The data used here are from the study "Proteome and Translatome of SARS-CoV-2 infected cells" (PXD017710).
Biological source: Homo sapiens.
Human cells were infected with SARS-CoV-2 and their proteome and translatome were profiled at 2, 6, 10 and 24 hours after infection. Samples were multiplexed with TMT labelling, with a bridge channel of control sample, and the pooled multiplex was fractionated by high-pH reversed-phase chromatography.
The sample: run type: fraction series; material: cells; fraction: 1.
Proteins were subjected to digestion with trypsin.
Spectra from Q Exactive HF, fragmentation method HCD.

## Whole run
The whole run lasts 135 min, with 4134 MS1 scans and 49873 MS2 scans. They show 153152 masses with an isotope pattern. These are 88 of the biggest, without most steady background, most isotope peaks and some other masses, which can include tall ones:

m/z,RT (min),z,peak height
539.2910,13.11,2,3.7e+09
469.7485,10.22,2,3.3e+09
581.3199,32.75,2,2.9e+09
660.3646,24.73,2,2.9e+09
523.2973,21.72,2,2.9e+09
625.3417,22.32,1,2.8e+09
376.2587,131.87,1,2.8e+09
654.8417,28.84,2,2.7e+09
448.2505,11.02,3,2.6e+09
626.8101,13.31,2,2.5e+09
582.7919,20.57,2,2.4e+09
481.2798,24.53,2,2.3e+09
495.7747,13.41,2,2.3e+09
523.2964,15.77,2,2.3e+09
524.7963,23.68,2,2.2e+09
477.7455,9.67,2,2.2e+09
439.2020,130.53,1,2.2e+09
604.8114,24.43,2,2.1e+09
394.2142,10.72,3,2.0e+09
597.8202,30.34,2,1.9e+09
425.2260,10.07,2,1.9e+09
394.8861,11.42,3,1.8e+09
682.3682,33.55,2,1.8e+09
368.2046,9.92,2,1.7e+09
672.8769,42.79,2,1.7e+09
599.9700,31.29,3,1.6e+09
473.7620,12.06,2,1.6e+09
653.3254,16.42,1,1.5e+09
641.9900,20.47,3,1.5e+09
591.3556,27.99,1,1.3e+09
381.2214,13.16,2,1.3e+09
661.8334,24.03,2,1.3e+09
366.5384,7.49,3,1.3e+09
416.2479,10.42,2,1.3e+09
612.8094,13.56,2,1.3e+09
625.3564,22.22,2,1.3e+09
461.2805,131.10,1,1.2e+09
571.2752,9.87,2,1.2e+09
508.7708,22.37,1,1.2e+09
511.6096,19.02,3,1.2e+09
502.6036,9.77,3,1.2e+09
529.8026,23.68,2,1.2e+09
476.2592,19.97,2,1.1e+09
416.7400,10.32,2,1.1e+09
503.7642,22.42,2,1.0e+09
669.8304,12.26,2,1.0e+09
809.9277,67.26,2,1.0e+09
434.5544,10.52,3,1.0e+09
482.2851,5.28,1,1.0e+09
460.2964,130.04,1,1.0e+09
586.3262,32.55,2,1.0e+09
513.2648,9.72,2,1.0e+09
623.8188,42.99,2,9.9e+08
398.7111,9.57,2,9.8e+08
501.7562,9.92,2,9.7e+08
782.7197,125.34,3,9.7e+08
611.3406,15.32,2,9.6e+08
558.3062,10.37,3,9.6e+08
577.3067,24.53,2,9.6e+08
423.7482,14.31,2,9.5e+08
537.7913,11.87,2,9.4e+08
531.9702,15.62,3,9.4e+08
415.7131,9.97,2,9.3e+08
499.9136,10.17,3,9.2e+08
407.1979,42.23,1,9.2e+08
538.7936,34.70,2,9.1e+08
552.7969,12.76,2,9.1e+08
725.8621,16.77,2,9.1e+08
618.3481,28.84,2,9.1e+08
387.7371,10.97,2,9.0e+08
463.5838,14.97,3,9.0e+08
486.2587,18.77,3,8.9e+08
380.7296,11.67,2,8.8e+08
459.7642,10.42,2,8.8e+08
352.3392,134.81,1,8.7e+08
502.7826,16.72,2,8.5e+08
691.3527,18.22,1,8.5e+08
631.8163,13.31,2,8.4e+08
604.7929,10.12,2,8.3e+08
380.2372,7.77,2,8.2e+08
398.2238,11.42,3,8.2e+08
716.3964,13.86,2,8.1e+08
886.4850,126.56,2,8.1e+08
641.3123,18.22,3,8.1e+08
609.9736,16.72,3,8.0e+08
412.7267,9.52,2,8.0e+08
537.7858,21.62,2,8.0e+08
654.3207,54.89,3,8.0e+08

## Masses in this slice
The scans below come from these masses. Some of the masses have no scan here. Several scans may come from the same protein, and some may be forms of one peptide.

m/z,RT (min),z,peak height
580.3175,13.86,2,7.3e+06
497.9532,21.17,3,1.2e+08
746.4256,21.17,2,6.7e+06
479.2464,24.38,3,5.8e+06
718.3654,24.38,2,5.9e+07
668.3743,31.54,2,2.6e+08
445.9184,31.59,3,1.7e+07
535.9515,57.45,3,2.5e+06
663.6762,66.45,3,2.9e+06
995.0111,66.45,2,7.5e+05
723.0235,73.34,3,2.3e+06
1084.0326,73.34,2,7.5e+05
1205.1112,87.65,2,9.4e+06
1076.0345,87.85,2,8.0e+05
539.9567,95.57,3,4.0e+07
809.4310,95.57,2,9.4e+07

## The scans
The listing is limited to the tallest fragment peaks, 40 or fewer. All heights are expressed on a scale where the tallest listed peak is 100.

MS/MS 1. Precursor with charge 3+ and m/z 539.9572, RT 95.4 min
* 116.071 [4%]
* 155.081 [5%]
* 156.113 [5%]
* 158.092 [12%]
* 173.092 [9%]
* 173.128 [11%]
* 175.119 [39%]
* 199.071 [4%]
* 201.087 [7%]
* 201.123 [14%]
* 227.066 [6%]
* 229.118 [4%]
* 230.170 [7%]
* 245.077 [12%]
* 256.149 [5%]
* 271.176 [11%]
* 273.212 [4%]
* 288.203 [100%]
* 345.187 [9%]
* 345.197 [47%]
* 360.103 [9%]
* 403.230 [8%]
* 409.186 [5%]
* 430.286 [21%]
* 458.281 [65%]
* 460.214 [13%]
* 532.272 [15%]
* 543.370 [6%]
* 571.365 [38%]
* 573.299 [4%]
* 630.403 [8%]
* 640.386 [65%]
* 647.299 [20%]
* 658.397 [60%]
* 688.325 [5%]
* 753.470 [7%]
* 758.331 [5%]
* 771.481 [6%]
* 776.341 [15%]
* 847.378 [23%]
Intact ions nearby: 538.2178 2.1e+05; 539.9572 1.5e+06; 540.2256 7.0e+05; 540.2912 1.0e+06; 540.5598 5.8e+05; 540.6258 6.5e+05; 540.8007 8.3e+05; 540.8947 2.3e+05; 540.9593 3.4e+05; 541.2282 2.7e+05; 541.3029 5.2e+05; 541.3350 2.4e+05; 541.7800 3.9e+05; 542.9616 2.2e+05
Peptide: (+229.16)-DIISIAEDEDLR [99%]
Protein: X-ray repair cross-complementing protein 6 (XRCC6, P12956)
Assigned peaks:
* 116.071 [4%] [unknown]
* 155.081 [5%] [unknown]
* 156.113 [5%] [unknown]
* 158.092 [12%] [y1-NH3]
* 173.092 [9%] [internal AE-CO]
* 173.128 [11%] [internal IS-CO]
* 175.119 [39%] [y1]
* 199.071 [4%] [unknown]
* 201.087 [7%] [internal AE]
* 201.123 [14%] [internal IS]
* 227.066 [6%] [internal ED-H2O]
* 229.118 [4%] [internal DL]
* 230.170 [7%] [cleaved tag]
* 245.077 [12%] [internal ED]
* 256.149 [5%] [unknown]
* 271.176 [11%] [y2-NH3]
* 273.212 [4%] [unknown]
* 288.203 [100%] [y2]
* 345.187 [9%] [unknown]
* 345.197 [47%] [b1]
* 360.103 [9%] [internal DED]
* 403.230 [8%] [y3]
* 409.186 [5%] [unknown]
* 430.286 [21%] [a2]
* 458.281 [65%] [b2]
* 460.214 [13%] [unknown]
* 532.272 [15%] [y4]
* 543.370 [6%] [a3]
* 571.365 [38%] [b3]
* 573.299 [4%] [unknown]
* 630.403 [8%] [a4]
* 640.386 [65%] [b4-H2O]
* 647.299 [20%] [y5]
* 658.397 [60%] [b4]
* 688.325 [5%] [unknown]
* 753.470 [7%] [b5-H2O]
* 758.331 [5%] [y6-H2O]
* 771.481 [6%] [b5]
* 776.341 [15%] [y6]
* 847.378 [23%] [y7]

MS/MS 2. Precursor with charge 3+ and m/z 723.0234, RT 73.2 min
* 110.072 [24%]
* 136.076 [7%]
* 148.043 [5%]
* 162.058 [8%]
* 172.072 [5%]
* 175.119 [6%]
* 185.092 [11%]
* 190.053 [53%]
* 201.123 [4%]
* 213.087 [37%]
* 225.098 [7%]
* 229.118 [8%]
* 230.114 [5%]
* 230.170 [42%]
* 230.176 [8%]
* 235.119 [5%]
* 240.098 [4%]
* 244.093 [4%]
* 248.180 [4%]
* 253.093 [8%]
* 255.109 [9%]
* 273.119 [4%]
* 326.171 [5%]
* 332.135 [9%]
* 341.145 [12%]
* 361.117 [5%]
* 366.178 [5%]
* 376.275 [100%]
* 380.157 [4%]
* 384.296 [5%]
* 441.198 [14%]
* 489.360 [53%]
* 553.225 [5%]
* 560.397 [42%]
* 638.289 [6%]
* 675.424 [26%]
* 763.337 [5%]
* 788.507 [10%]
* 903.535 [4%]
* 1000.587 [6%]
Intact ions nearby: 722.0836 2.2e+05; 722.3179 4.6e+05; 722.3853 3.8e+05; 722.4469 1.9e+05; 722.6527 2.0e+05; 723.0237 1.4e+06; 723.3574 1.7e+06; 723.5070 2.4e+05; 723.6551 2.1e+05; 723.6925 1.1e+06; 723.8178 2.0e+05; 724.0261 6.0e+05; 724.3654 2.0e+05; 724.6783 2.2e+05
Peptide: (+42.01)-M(+15.99)NGTLDHPDQPDLDAIK(+229.16) [99%]
Protein: CUGBP Elav-like family member 1 (CELF1, Q92879)
Assigned peaks:
* 110.072 [24%] [immonium H]
* 136.076 [7%] [unknown]
* 148.043 [5%] [unknown]
* 162.058 [8%] [a1]
* 172.072 [5%] [internal NG]
* 175.119 [6%] [unknown]
* 185.092 [11%] [internal PD-CO]
* 190.053 [53%] [b1]
* 201.123 [4%] [internal LD-CO]
* 213.087 [37%] [internal PD]
* 225.098 [7%] [internal DH-CO]
* 229.118 [8%] [internal LD]
* 230.114 [5%] [unknown]
* 230.170 [42%] [cleaved tag]
* 230.176 [8%] [unknown]
* 235.119 [5%] [internal HP]
* 240.098 [4%] [b2-CH4SO]
* 244.093 [4%] [internal DQ]
* 248.180 [4%] [unknown]
* 253.093 [8%] [internal DH]
* 255.109 [9%] [internal NGT-H2O]
* 273.119 [4%] [internal NGT]
* 326.171 [5%] [internal PDL]
* 332.135 [9%] [unknown]
* 341.145 [12%] [internal PDQ]
* 361.117 [5%] [b3]
* 366.178 [5%] [internal LDH]
* 376.275 [100%] [y1]
* 380.157 [4%] [unknown]
* 384.296 [5%] [unknown]
* 441.198 [14%] [internal PDLD]
* 489.360 [53%] [y2]
* 553.225 [5%] [internal PDQPD]
* 560.397 [42%] [y3]
* 638.289 [6%] [unknown]
* 675.424 [26%] [y4]
* 763.337 [5%] [b7-CH4SO]
* 788.507 [10%] [y5]
* 903.535 [4%] [y6]
* 1000.587 [6%] [y7]

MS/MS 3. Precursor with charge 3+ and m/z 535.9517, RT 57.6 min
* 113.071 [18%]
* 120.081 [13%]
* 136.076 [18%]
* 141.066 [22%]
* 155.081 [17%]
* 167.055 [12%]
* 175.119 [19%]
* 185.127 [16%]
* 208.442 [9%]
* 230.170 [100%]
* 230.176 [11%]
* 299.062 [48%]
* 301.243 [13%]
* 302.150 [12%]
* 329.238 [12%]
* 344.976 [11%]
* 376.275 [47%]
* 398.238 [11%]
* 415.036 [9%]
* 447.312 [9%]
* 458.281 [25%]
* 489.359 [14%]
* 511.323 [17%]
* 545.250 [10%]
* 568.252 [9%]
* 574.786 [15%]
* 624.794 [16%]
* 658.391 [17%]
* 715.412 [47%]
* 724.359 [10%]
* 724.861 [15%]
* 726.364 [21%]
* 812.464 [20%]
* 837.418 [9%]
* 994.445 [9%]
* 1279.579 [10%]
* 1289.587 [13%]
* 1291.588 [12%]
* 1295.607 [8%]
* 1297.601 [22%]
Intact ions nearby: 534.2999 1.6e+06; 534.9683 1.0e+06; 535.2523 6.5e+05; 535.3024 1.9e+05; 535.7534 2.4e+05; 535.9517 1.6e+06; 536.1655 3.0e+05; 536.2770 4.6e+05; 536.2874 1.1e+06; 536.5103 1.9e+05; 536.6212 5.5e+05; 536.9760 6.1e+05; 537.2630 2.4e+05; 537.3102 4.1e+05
Peptide: (+229.16)-VEYSEEELK(+229.16), carrying a sodium ion in place of a proton (+21.982 Da) at an undetermined site [90%]
Protein: X-ray repair cross-complementing protein 6 (XRCC6, P12956)
Assigned peaks:
* 113.071 [18%] [unknown]
* 120.081 [13%] [unknown]
* 136.076 [18%] [immonium Y]
* 141.066 [22%] [unknown]
* 155.081 [17%] [unknown]
* 167.055 [12%] [unknown]
* 175.119 [19%] [unknown]
* 185.127 [16%] [unknown]
* 208.442 [9%] [unknown]
* 230.170 [100%] [cleaved tag]
* 230.176 [11%] [unknown]
* 299.062 [48%] [unknown]
* 301.243 [13%] [a1]
* 302.150 [12%] [unknown]
* 329.238 [12%] [b1]
* 344.976 [11%] [unknown]
* 376.275 [47%] [y1]
* 398.238 [11%] [unknown]
* 415.036 [9%] [unknown]
* 447.312 [9%] [unknown]
* 458.281 [25%] [b2]
* 489.359 [14%] [y2]
* 511.323 [17%] [unknown]
* 545.250 [10%] [unknown]
* 568.252 [9%] [unknown]
* 574.786 [15%] [y7²⁺]
* 624.794 [16%] [unknown]
* 658.391 [17%] [unknown]
* 715.412 [47%] [unknown]
* 724.359 [10%] [unknown]
* 724.861 [15%] [unknown]
* 726.364 [21%] [unknown]
* 812.464 [20%] [unknown]
* 837.418 [9%] [b5]
* 994.445 [9%] [unknown]
* 1279.579 [10%] [unknown]
* 1289.587 [13%] [unknown]
* 1291.588 [12%] [unknown]
* 1295.607 [8%] [unknown]
* 1297.601 [22%] [unknown]

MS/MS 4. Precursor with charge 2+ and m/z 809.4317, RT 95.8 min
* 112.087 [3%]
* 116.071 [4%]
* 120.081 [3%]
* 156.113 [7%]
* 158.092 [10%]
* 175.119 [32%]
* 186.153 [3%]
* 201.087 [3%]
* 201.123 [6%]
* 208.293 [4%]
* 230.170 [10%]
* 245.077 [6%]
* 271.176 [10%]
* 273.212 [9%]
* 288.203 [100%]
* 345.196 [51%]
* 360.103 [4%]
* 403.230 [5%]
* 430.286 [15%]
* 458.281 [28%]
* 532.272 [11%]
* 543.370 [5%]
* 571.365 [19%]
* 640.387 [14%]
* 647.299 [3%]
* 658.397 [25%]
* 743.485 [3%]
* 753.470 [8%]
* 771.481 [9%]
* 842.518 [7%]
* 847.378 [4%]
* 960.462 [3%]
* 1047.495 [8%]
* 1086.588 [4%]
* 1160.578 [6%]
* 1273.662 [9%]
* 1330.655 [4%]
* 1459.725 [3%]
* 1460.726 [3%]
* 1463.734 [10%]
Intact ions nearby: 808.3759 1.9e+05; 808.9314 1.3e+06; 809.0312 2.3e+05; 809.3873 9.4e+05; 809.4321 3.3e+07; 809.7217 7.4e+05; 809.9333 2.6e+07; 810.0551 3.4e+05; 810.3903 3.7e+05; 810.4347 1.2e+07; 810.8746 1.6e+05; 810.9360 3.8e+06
The same neutral mass as scan 1, in a different charge state and at about the same time. Shared peaks include scan 1's b4, b5, y1, y2, y3, y4, y5 and y7.
Peptide: (+229.16)-DIISIAEDEDLR [99%]
Protein: X-ray repair cross-complementing protein 6 (XRCC6, P12956)
Assigned peaks:
* 112.087 [3%] [immonium R-NH3]
* 116.071 [4%] [unknown]
* 120.081 [3%] [unknown]
* 156.113 [7%] [unknown]
* 158.092 [10%] [y1-NH3]
* 175.119 [32%] [y1]
* 186.153 [3%] [unknown]
* 201.087 [3%] [internal AE]
* 201.123 [6%] [internal IS]
* 208.293 [4%] [unknown]
* 230.170 [10%] [cleaved tag]
* 245.077 [6%] [internal ED]
* 271.176 [10%] [y2-NH3]
* 273.212 [9%] [unknown]
* 288.203 [100%] [y2]
* 345.196 [51%] [b1]
* 360.103 [4%] [internal DED]
* 403.230 [5%] [y3]
* 430.286 [15%] [a2]
* 458.281 [28%] [b2]
* 532.272 [11%] [y4]
* 543.370 [5%] [a3]
* 571.365 [19%] [b3]
* 640.387 [14%] [b4-H2O]
* 647.299 [3%] [y5]
* 658.397 [25%] [b4]
* 743.485 [3%] [a5]
* 753.470 [8%] [b5-H2O]
* 771.481 [9%] [b5]
* 842.518 [7%] [b6]
* 847.378 [4%] [y7]
* 960.462 [3%] [y8]
* 1047.495 [8%] [y9]
* 1086.588 [4%] [b8]
* 1160.578 [6%] [y10]
* 1273.662 [9%] [y11]
* 1330.655 [4%] [b10]
* 1459.725 [3%] [unknown]
* 1460.726 [3%] [unknown]
* 1463.734 [10%] [unknown]

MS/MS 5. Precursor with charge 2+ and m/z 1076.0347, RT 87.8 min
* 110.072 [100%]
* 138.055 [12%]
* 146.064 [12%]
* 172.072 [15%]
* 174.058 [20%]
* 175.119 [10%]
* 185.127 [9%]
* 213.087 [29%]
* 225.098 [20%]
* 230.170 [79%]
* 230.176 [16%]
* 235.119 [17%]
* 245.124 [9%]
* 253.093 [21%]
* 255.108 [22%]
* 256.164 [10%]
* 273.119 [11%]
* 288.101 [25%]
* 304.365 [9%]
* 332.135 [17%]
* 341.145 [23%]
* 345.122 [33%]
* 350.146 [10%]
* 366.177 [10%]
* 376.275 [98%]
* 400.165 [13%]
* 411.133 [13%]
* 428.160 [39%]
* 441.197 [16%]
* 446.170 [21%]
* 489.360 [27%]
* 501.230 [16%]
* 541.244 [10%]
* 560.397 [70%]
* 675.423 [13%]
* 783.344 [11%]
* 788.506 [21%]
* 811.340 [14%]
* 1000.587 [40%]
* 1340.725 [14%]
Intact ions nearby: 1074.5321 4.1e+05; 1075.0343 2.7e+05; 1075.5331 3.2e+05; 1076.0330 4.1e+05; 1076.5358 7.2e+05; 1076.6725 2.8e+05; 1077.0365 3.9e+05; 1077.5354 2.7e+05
Against scan 2, this peptide measures about 15.99 Da lighter. Recurring here: that scan's y1, y2, y3, y4, y5 and y7. Moved by the same mass: scan 2's b1 to 174.058, b3 to 345.122.
Peptide: (+42.01)-MNGTLDHPDQPDLDAIK(+229.16) [99%]
Protein: CUGBP Elav-like family member 1 (CELF1, Q92879)
Assigned peaks:
* 110.072 [100%] [immonium H]
* 138.055 [12%] [unknown]
* 146.064 [12%] [a1]
* 172.072 [15%] [internal NG]
* 174.058 [20%] [b1]
* 175.119 [10%] [unknown]
* 185.127 [9%] [internal AI]
* 213.087 [29%] [internal PD]
* 225.098 [20%] [internal DH-CO]
* 230.170 [79%] [cleaved tag]
* 230.176 [16%] [unknown]
* 235.119 [17%] [internal HP]
* 245.124 [9%] [unknown]
* 253.093 [21%] [internal DH]
* 255.108 [22%] [internal NGT-H2O]
* 256.164 [10%] [unknown]
* 273.119 [11%] [internal NGT]
* 288.101 [25%] [b2]
* 304.365 [9%] [unknown]
* 332.135 [17%] [unknown]
* 341.145 [23%] [internal PDQ]
* 345.122 [33%] [b3]
* 350.146 [10%] [internal DHP]
* 366.177 [10%] [internal LDH]
* 376.275 [98%] [y1]
* 400.165 [13%] [unknown]
* 411.133 [13%] [unknown]
* 428.160 [39%] [b4-H2O]
* 441.197 [16%] [internal PDLD]
* 446.170 [21%] [b4]
* 489.360 [27%] [y2]
* 501.230 [16%] [unknown]
* 541.244 [10%] [b5-H2O]
* 560.397 [70%] [y3]
* 675.423 [13%] [y4]
* 783.344 [11%] [a7]
* 788.506 [21%] [y5]
* 811.340 [14%] [b7]
* 1000.587 [40%] [y7]
* 1340.725 [14%] [y10]

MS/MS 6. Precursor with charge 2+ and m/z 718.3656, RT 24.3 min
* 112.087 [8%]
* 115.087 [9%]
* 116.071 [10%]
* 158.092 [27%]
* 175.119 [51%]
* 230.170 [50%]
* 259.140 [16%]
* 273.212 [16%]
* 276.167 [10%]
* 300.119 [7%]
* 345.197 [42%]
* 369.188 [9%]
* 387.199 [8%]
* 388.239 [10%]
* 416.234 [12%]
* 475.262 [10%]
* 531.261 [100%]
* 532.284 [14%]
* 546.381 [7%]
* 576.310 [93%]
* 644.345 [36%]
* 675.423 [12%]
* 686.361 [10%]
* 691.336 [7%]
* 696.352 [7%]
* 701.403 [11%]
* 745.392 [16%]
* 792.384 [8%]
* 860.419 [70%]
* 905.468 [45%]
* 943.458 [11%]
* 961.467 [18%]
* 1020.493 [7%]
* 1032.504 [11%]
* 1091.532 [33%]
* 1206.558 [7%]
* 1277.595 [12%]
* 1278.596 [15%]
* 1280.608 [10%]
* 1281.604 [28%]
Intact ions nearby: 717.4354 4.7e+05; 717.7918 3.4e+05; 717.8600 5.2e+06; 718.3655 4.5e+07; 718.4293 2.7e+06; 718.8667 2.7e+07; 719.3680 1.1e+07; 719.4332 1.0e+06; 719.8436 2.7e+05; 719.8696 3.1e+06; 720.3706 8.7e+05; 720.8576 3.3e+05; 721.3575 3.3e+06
Peptide: (+229.16)-DADLTDTAQTR [99%]
Protein: GDP-L-fucose synthase (GFUS, Q13630)
Assigned peaks:
* 112.087 [8%] [immonium R-NH3]
* 115.087 [9%] [unknown]
* 116.071 [10%] [unknown]
* 158.092 [27%] [y1-NH3]
* 175.119 [51%] [y1]
* 230.170 [50%] [cleaved tag]
* 259.140 [16%] [y2-NH3]
* 273.212 [16%] [unknown]
* 276.167 [10%] [y2]
* 300.119 [7%] [unknown]
* 345.197 [42%] [b1]
* 369.188 [9%] [unknown]
* 387.199 [8%] [y3-NH3]
* 388.239 [10%] [a2]
* 416.234 [12%] [b2]
* 475.262 [10%] [y4]
* 531.261 [100%] [b3]
* 532.284 [14%] [unknown]
* 546.381 [7%] [unknown]
* 576.310 [93%] [y5]
* 644.345 [36%] [b4]
* 675.423 [12%] [unknown]
* 686.361 [10%] [unknown]
* 691.336 [7%] [y6]
* 696.352 [7%] [unknown]
* 701.403 [11%] [unknown]
* 745.392 [16%] [b5]
* 792.384 [8%] [y7]
* 860.419 [70%] [b6]
* 905.468 [45%] [y8]
* 943.458 [11%] [b7-H2O]
* 961.467 [18%] [b7]
* 1020.493 [7%] [y9]
* 1032.504 [11%] [b8]
* 1091.532 [33%] [y10]
* 1206.558 [7%] [unknown]
* 1277.595 [12%] [unknown]
* 1278.596 [15%] [unknown]
* 1280.608 [10%] [unknown]
* 1281.604 [28%] [unknown]

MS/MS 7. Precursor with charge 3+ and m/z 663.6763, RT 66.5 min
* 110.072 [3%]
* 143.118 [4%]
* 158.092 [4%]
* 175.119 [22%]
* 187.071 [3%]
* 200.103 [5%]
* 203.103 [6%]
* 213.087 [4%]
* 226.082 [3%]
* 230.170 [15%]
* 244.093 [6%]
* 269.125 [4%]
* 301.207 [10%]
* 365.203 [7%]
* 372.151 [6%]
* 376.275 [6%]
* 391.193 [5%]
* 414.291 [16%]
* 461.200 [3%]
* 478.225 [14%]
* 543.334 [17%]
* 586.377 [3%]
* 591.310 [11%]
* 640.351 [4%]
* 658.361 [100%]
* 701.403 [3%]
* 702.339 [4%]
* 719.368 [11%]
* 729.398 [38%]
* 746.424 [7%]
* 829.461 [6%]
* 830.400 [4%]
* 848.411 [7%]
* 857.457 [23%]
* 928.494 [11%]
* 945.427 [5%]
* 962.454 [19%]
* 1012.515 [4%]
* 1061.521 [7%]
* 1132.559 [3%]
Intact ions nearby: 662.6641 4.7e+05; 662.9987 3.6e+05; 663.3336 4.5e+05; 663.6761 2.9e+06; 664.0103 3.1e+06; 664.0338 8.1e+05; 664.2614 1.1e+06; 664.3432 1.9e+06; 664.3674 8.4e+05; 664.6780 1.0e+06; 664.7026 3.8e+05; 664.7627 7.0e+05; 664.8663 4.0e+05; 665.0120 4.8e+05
Peptide: (+229.16)-ALEDAQAVNEQLSSER [99%]
Protein: Centrosomal protein of 131 kDa (CEP131, Q9UPN4)
Assigned peaks:
* 110.072 [3%] [unknown]
* 143.118 [4%] [unknown]
* 158.092 [4%] [y1-NH3]
* 175.119 [22%] [y1]
* 187.071 [3%] [internal DA]
* 200.103 [5%] [internal AQ]
* 203.103 [6%] [unknown]
* 213.087 [4%] [unknown]
* 226.082 [3%] [internal NE-H2O]
* 230.170 [15%] [cleaved tag]
* 244.093 [6%] [internal NE]
* 269.125 [4%] [unknown]
* 301.207 [10%] [b1]
* 365.203 [7%] [unknown]
* 372.151 [6%] [internal NEQ]
* 376.275 [6%] [unknown]
* 391.193 [5%] [y3]
* 414.291 [16%] [b2]
* 461.200 [3%] [y4-NH3]
* 478.225 [14%] [y4]
* 543.334 [17%] [b3]
* 586.377 [3%] [unknown]
* 591.310 [11%] [y5]
* 640.351 [4%] [b4-H2O]
* 658.361 [100%] [b4]
* 701.403 [3%] [a5]
* 702.339 [4%] [y6-NH3]
* 719.368 [11%] [y6]
* 729.398 [38%] [b5]
* 746.424 [7%] [unknown]
* 829.461 [6%] [a6]
* 830.400 [4%] [y7-H2O]
* 848.411 [7%] [y7]
* 857.457 [23%] [b6]
* 928.494 [11%] [b7]
* 945.427 [5%] [y8-NH3]
* 962.454 [19%] [y8]
* 1012.515 [4%] [unknown]
* 1061.521 [7%] [y9]
* 1132.559 [3%] [y10]

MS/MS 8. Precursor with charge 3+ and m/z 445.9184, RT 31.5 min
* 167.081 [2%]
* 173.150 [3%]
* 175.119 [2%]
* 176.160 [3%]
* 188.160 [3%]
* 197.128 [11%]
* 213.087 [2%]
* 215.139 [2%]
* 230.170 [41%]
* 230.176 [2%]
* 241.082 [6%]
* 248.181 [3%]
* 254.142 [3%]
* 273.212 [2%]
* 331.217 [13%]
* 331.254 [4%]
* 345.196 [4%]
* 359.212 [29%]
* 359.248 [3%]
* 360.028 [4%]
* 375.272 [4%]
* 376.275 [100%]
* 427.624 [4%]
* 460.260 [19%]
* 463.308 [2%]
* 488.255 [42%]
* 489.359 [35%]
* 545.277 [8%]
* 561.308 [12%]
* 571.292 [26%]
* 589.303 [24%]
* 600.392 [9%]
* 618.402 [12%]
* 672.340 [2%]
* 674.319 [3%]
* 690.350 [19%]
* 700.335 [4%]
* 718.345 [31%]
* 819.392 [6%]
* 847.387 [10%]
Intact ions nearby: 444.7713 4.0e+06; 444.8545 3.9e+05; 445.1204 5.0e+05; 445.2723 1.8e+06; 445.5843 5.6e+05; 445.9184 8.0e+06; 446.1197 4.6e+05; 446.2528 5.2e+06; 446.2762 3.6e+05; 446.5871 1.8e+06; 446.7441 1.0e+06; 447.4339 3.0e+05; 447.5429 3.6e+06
Peptide: (+229.16)-EETEELK(+229.16) [99%]
Protein: X-ray repair cross-complementing protein 6 (XRCC6, P12956)
Assigned peaks:
* 167.081 [2%] [unknown]
* 173.150 [3%] [unknown]
* 175.119 [2%] [unknown]
* 176.160 [3%] [unknown]
* 188.160 [3%] [unknown]
* 197.128 [11%] [unknown]
* 213.087 [2%] [unknown]
* 215.139 [2%] [unknown]
* 230.170 [41%] [cleaved tag]
* 230.176 [2%] [unknown]
* 241.082 [6%] [unknown]
* 248.181 [3%] [unknown]
* 254.142 [3%] [unknown]
* 273.212 [2%] [unknown]
* 331.217 [13%] [a1]
* 331.254 [4%] [unknown]
* 345.196 [4%] [unknown]
* 359.212 [29%] [b1]
* 359.248 [3%] [y1-NH3]
* 360.028 [4%] [unknown]
* 375.272 [4%] [unknown]
* 376.275 [100%] [y1]
* 427.624 [4%] [unknown]
* 460.260 [19%] [a2]
* 463.308 [2%] [unknown]
* 488.255 [42%] [b2]
* 489.359 [35%] [y2]
* 545.277 [8%] [unknown]
* 561.308 [12%] [a3]
* 571.292 [26%] [b3-H2O]
* 589.303 [24%] [b3]
* 600.392 [9%] [y3-H2O]
* 618.402 [12%] [y3]
* 672.340 [2%] [unknown]
* 674.319 [3%] [unknown]
* 690.350 [19%] [a4]
* 700.335 [4%] [b4-H2O]
* 718.345 [31%] [b4]
* 819.392 [6%] [a5]
* 847.387 [10%] [b5]

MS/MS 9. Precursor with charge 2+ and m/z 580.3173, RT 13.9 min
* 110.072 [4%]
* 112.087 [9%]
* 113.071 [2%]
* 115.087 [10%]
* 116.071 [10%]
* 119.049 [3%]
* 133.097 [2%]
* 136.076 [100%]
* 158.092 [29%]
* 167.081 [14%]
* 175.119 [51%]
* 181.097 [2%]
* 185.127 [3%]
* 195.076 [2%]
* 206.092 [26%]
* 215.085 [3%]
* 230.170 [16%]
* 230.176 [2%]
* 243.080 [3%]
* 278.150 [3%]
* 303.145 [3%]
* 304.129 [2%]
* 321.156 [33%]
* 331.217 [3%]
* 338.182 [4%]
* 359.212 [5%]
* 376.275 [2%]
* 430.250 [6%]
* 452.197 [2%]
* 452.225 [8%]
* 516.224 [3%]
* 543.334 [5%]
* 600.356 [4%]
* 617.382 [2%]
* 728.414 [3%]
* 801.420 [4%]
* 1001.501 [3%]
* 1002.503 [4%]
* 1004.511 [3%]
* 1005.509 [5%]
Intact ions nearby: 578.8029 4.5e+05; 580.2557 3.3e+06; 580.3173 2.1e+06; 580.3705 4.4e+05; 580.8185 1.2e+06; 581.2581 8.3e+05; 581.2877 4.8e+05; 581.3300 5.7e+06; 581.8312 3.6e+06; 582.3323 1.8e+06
Peptide: (+229.16)-EALGQQER [99%]
Protein: Centrosomal protein of 131 kDa (CEP131, Q9UPN4)
Assigned peaks:
* 110.072 [4%] [unknown]
* 112.087 [9%] [immonium R-NH3]
* 113.071 [2%] [unknown]
* 115.087 [10%] [unknown]
* 116.071 [10%] [unknown]
* 119.049 [3%] [unknown]
* 133.097 [2%] [unknown]
* 136.076 [100%] [unknown]
* 158.092 [29%] [y1-NH3]
* 167.081 [14%] [unknown]
* 175.119 [51%] [y1]
* 181.097 [2%] [unknown]
* 185.127 [3%] [unknown]
* 195.076 [2%] [unknown]
* 206.092 [26%] [unknown]
* 215.085 [3%] [unknown]
* 230.170 [16%] [cleaved tag]
* 230.176 [2%] [unknown]
* 243.080 [3%] [unknown]
* 278.150 [3%] [unknown]
* 303.145 [3%] [unknown]
* 304.129 [2%] [unknown]
* 321.156 [33%] [unknown]
* 331.217 [3%] [a1]
* 338.182 [4%] [unknown]
* 359.212 [5%] [b1]
* 376.275 [2%] [unknown]
* 430.250 [6%] [b2]
* 452.197 [2%] [unknown]
* 452.225 [8%] [unknown]
* 516.224 [3%] [unknown]
* 543.334 [5%] [b3]
* 600.356 [4%] [b4]
* 617.382 [2%] [unknown]
* 728.414 [3%] [b5]
* 801.420 [4%] [y7]
* 1001.501 [3%] [unknown]
* 1002.503 [4%] [unknown]
* 1004.511 [3%] [unknown]
* 1005.509 [5%] [unknown]

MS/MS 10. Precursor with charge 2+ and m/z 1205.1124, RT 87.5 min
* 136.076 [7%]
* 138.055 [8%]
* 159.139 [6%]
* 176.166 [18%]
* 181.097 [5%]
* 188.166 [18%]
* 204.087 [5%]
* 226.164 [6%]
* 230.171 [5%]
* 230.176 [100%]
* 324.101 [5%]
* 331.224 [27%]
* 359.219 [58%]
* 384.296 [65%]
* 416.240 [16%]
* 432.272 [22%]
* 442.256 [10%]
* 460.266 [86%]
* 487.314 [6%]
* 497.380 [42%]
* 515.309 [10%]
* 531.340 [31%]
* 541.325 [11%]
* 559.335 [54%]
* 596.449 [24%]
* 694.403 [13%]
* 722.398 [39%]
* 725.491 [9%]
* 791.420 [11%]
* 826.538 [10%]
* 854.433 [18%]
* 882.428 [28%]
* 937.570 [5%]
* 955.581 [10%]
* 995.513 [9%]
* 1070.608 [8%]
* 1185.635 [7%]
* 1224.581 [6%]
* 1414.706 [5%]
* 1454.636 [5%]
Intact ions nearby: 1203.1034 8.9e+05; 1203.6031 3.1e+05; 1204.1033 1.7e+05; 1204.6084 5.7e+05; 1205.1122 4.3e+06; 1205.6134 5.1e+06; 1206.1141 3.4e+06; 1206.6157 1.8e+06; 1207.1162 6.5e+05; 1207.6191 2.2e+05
Peptide: none found

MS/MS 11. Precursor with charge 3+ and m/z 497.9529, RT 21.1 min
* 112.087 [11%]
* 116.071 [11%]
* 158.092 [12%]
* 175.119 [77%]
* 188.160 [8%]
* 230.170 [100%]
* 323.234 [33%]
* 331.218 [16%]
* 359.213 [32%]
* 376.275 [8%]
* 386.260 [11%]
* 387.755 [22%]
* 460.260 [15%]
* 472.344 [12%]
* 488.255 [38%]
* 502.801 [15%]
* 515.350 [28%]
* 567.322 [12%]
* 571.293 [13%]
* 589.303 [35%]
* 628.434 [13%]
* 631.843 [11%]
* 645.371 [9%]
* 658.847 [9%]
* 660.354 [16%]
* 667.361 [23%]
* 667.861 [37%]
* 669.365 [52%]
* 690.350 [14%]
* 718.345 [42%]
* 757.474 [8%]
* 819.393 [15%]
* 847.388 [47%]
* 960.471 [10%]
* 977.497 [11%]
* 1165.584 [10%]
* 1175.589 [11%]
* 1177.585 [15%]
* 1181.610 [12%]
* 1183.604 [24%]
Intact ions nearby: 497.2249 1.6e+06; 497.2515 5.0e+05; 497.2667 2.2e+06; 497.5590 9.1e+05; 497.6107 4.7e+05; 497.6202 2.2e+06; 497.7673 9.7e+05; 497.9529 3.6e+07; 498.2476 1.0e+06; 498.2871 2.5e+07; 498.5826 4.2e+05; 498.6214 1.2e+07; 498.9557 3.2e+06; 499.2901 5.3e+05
Compared with scan 8, this peptide measures about 156.10 Da heavier. Shared peaks include scan 8's b1, b2, b3, b4 and b5.
Peptide: (+229.16)-EETEELK(+229.16)R [99%]
Protein: X-ray repair cross-complementing protein 6 (XRCC6, P12956)
Assigned peaks:
* 112.087 [11%] [immonium R-NH3]
* 116.071 [11%] [unknown]
* 158.092 [12%] [y1-NH3]
* 175.119 [77%] [y1]
* 188.160 [8%] [unknown]
* 230.170 [100%] [cleaved tag]
* 323.234 [33%] [y3²⁺]
* 331.218 [16%] [a1]
* 359.213 [32%] [b1]
* 376.275 [8%] [unknown]
* 386.260 [11%] [unknown]
* 387.755 [22%] [y4²⁺]
* 460.260 [15%] [a2]
* 472.344 [12%] [unknown]
* 488.255 [38%] [b2]
* 502.801 [15%] [y6²⁺]
* 515.350 [28%] [y2-NH3]
* 567.322 [12%] [y7²⁺]
* 571.293 [13%] [b3-H2O]
* 589.303 [35%] [b3]
* 628.434 [13%] [y3-NH3]
* 631.843 [11%] [unknown]
* 645.371 [9%] [unknown]
* 658.847 [9%] [unknown]
* 660.354 [16%] [unknown]
* 667.361 [23%] [unknown]
* 667.861 [37%] [unknown]
* 669.365 [52%] [unknown]
* 690.350 [14%] [a4]
* 718.345 [42%] [b4]
* 757.474 [8%] [y4-NH3]
* 819.393 [15%] [a5]
* 847.388 [47%] [b5]
* 960.471 [10%] [b6]
* 977.497 [11%] [unknown]
* 1165.584 [10%] [unknown]
* 1175.589 [11%] [unknown]
* 1177.585 [15%] [unknown]
* 1181.610 [12%] [unknown]
* 1183.604 [24%] [unknown]

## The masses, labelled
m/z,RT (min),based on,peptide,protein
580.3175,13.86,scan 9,(+229.16)-EALGQQER,CEP131
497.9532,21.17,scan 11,(+229.16)-EETEELK(+229.16)R,XRCC6
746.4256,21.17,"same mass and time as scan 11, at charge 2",(+229.16)-EETEELK(+229.16)R,XRCC6
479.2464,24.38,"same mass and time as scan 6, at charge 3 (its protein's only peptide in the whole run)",(+229.16)-DADLTDTAQTR,GFUS (rests on one peptide)
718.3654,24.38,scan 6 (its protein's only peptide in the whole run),(+229.16)-DADLTDTAQTR,GFUS (rests on one peptide)
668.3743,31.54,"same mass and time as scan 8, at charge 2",(+229.16)-EETEELK(+229.16),XRCC6
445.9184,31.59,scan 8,(+229.16)-EETEELK(+229.16),XRCC6
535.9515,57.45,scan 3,"(+229.16)-VEYSEEELK(+229.16) and a sodium ion in place of a proton (+21.982 Da), position not fixed by the fragments",XRCC6
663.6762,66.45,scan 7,(+229.16)-ALEDAQAVNEQLSSER,CEP131
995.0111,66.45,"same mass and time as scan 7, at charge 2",(+229.16)-ALEDAQAVNEQLSSER,CEP131
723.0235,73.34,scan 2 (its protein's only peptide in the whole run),(+42.01)-M(+15.99)NGTLDHPDQPDLDAIK(+229.16),CELF1 (rests on one peptide)
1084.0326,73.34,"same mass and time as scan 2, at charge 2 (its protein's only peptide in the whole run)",(+42.01)-M(+15.99)NGTLDHPDQPDLDAIK(+229.16),CELF1 (rests on one peptide)
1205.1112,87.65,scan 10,unassigned,-
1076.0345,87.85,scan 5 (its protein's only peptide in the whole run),(+42.01)-MNGTLDHPDQPDLDAIK(+229.16),CELF1 (rests on one peptide)
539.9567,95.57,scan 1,(+229.16)-DIISIAEDEDLR,XRCC6
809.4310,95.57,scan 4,(+229.16)-DIISIAEDEDLR,XRCC6

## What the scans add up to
- Scans 1, 3, 4, 8 and 11: 4 peptides of X-ray repair cross-complementing protein 6 (XRCC6, P12956). These scans cover residues 219-230, 332-339 and 557-565 of its 609 residues.
- Scans 7 and 9: 2 peptides of Centrosomal protein of 131 kDa (CEP131, Q9UPN4). These scans cover residues 764-771 and 978-993 of its 1083 residues.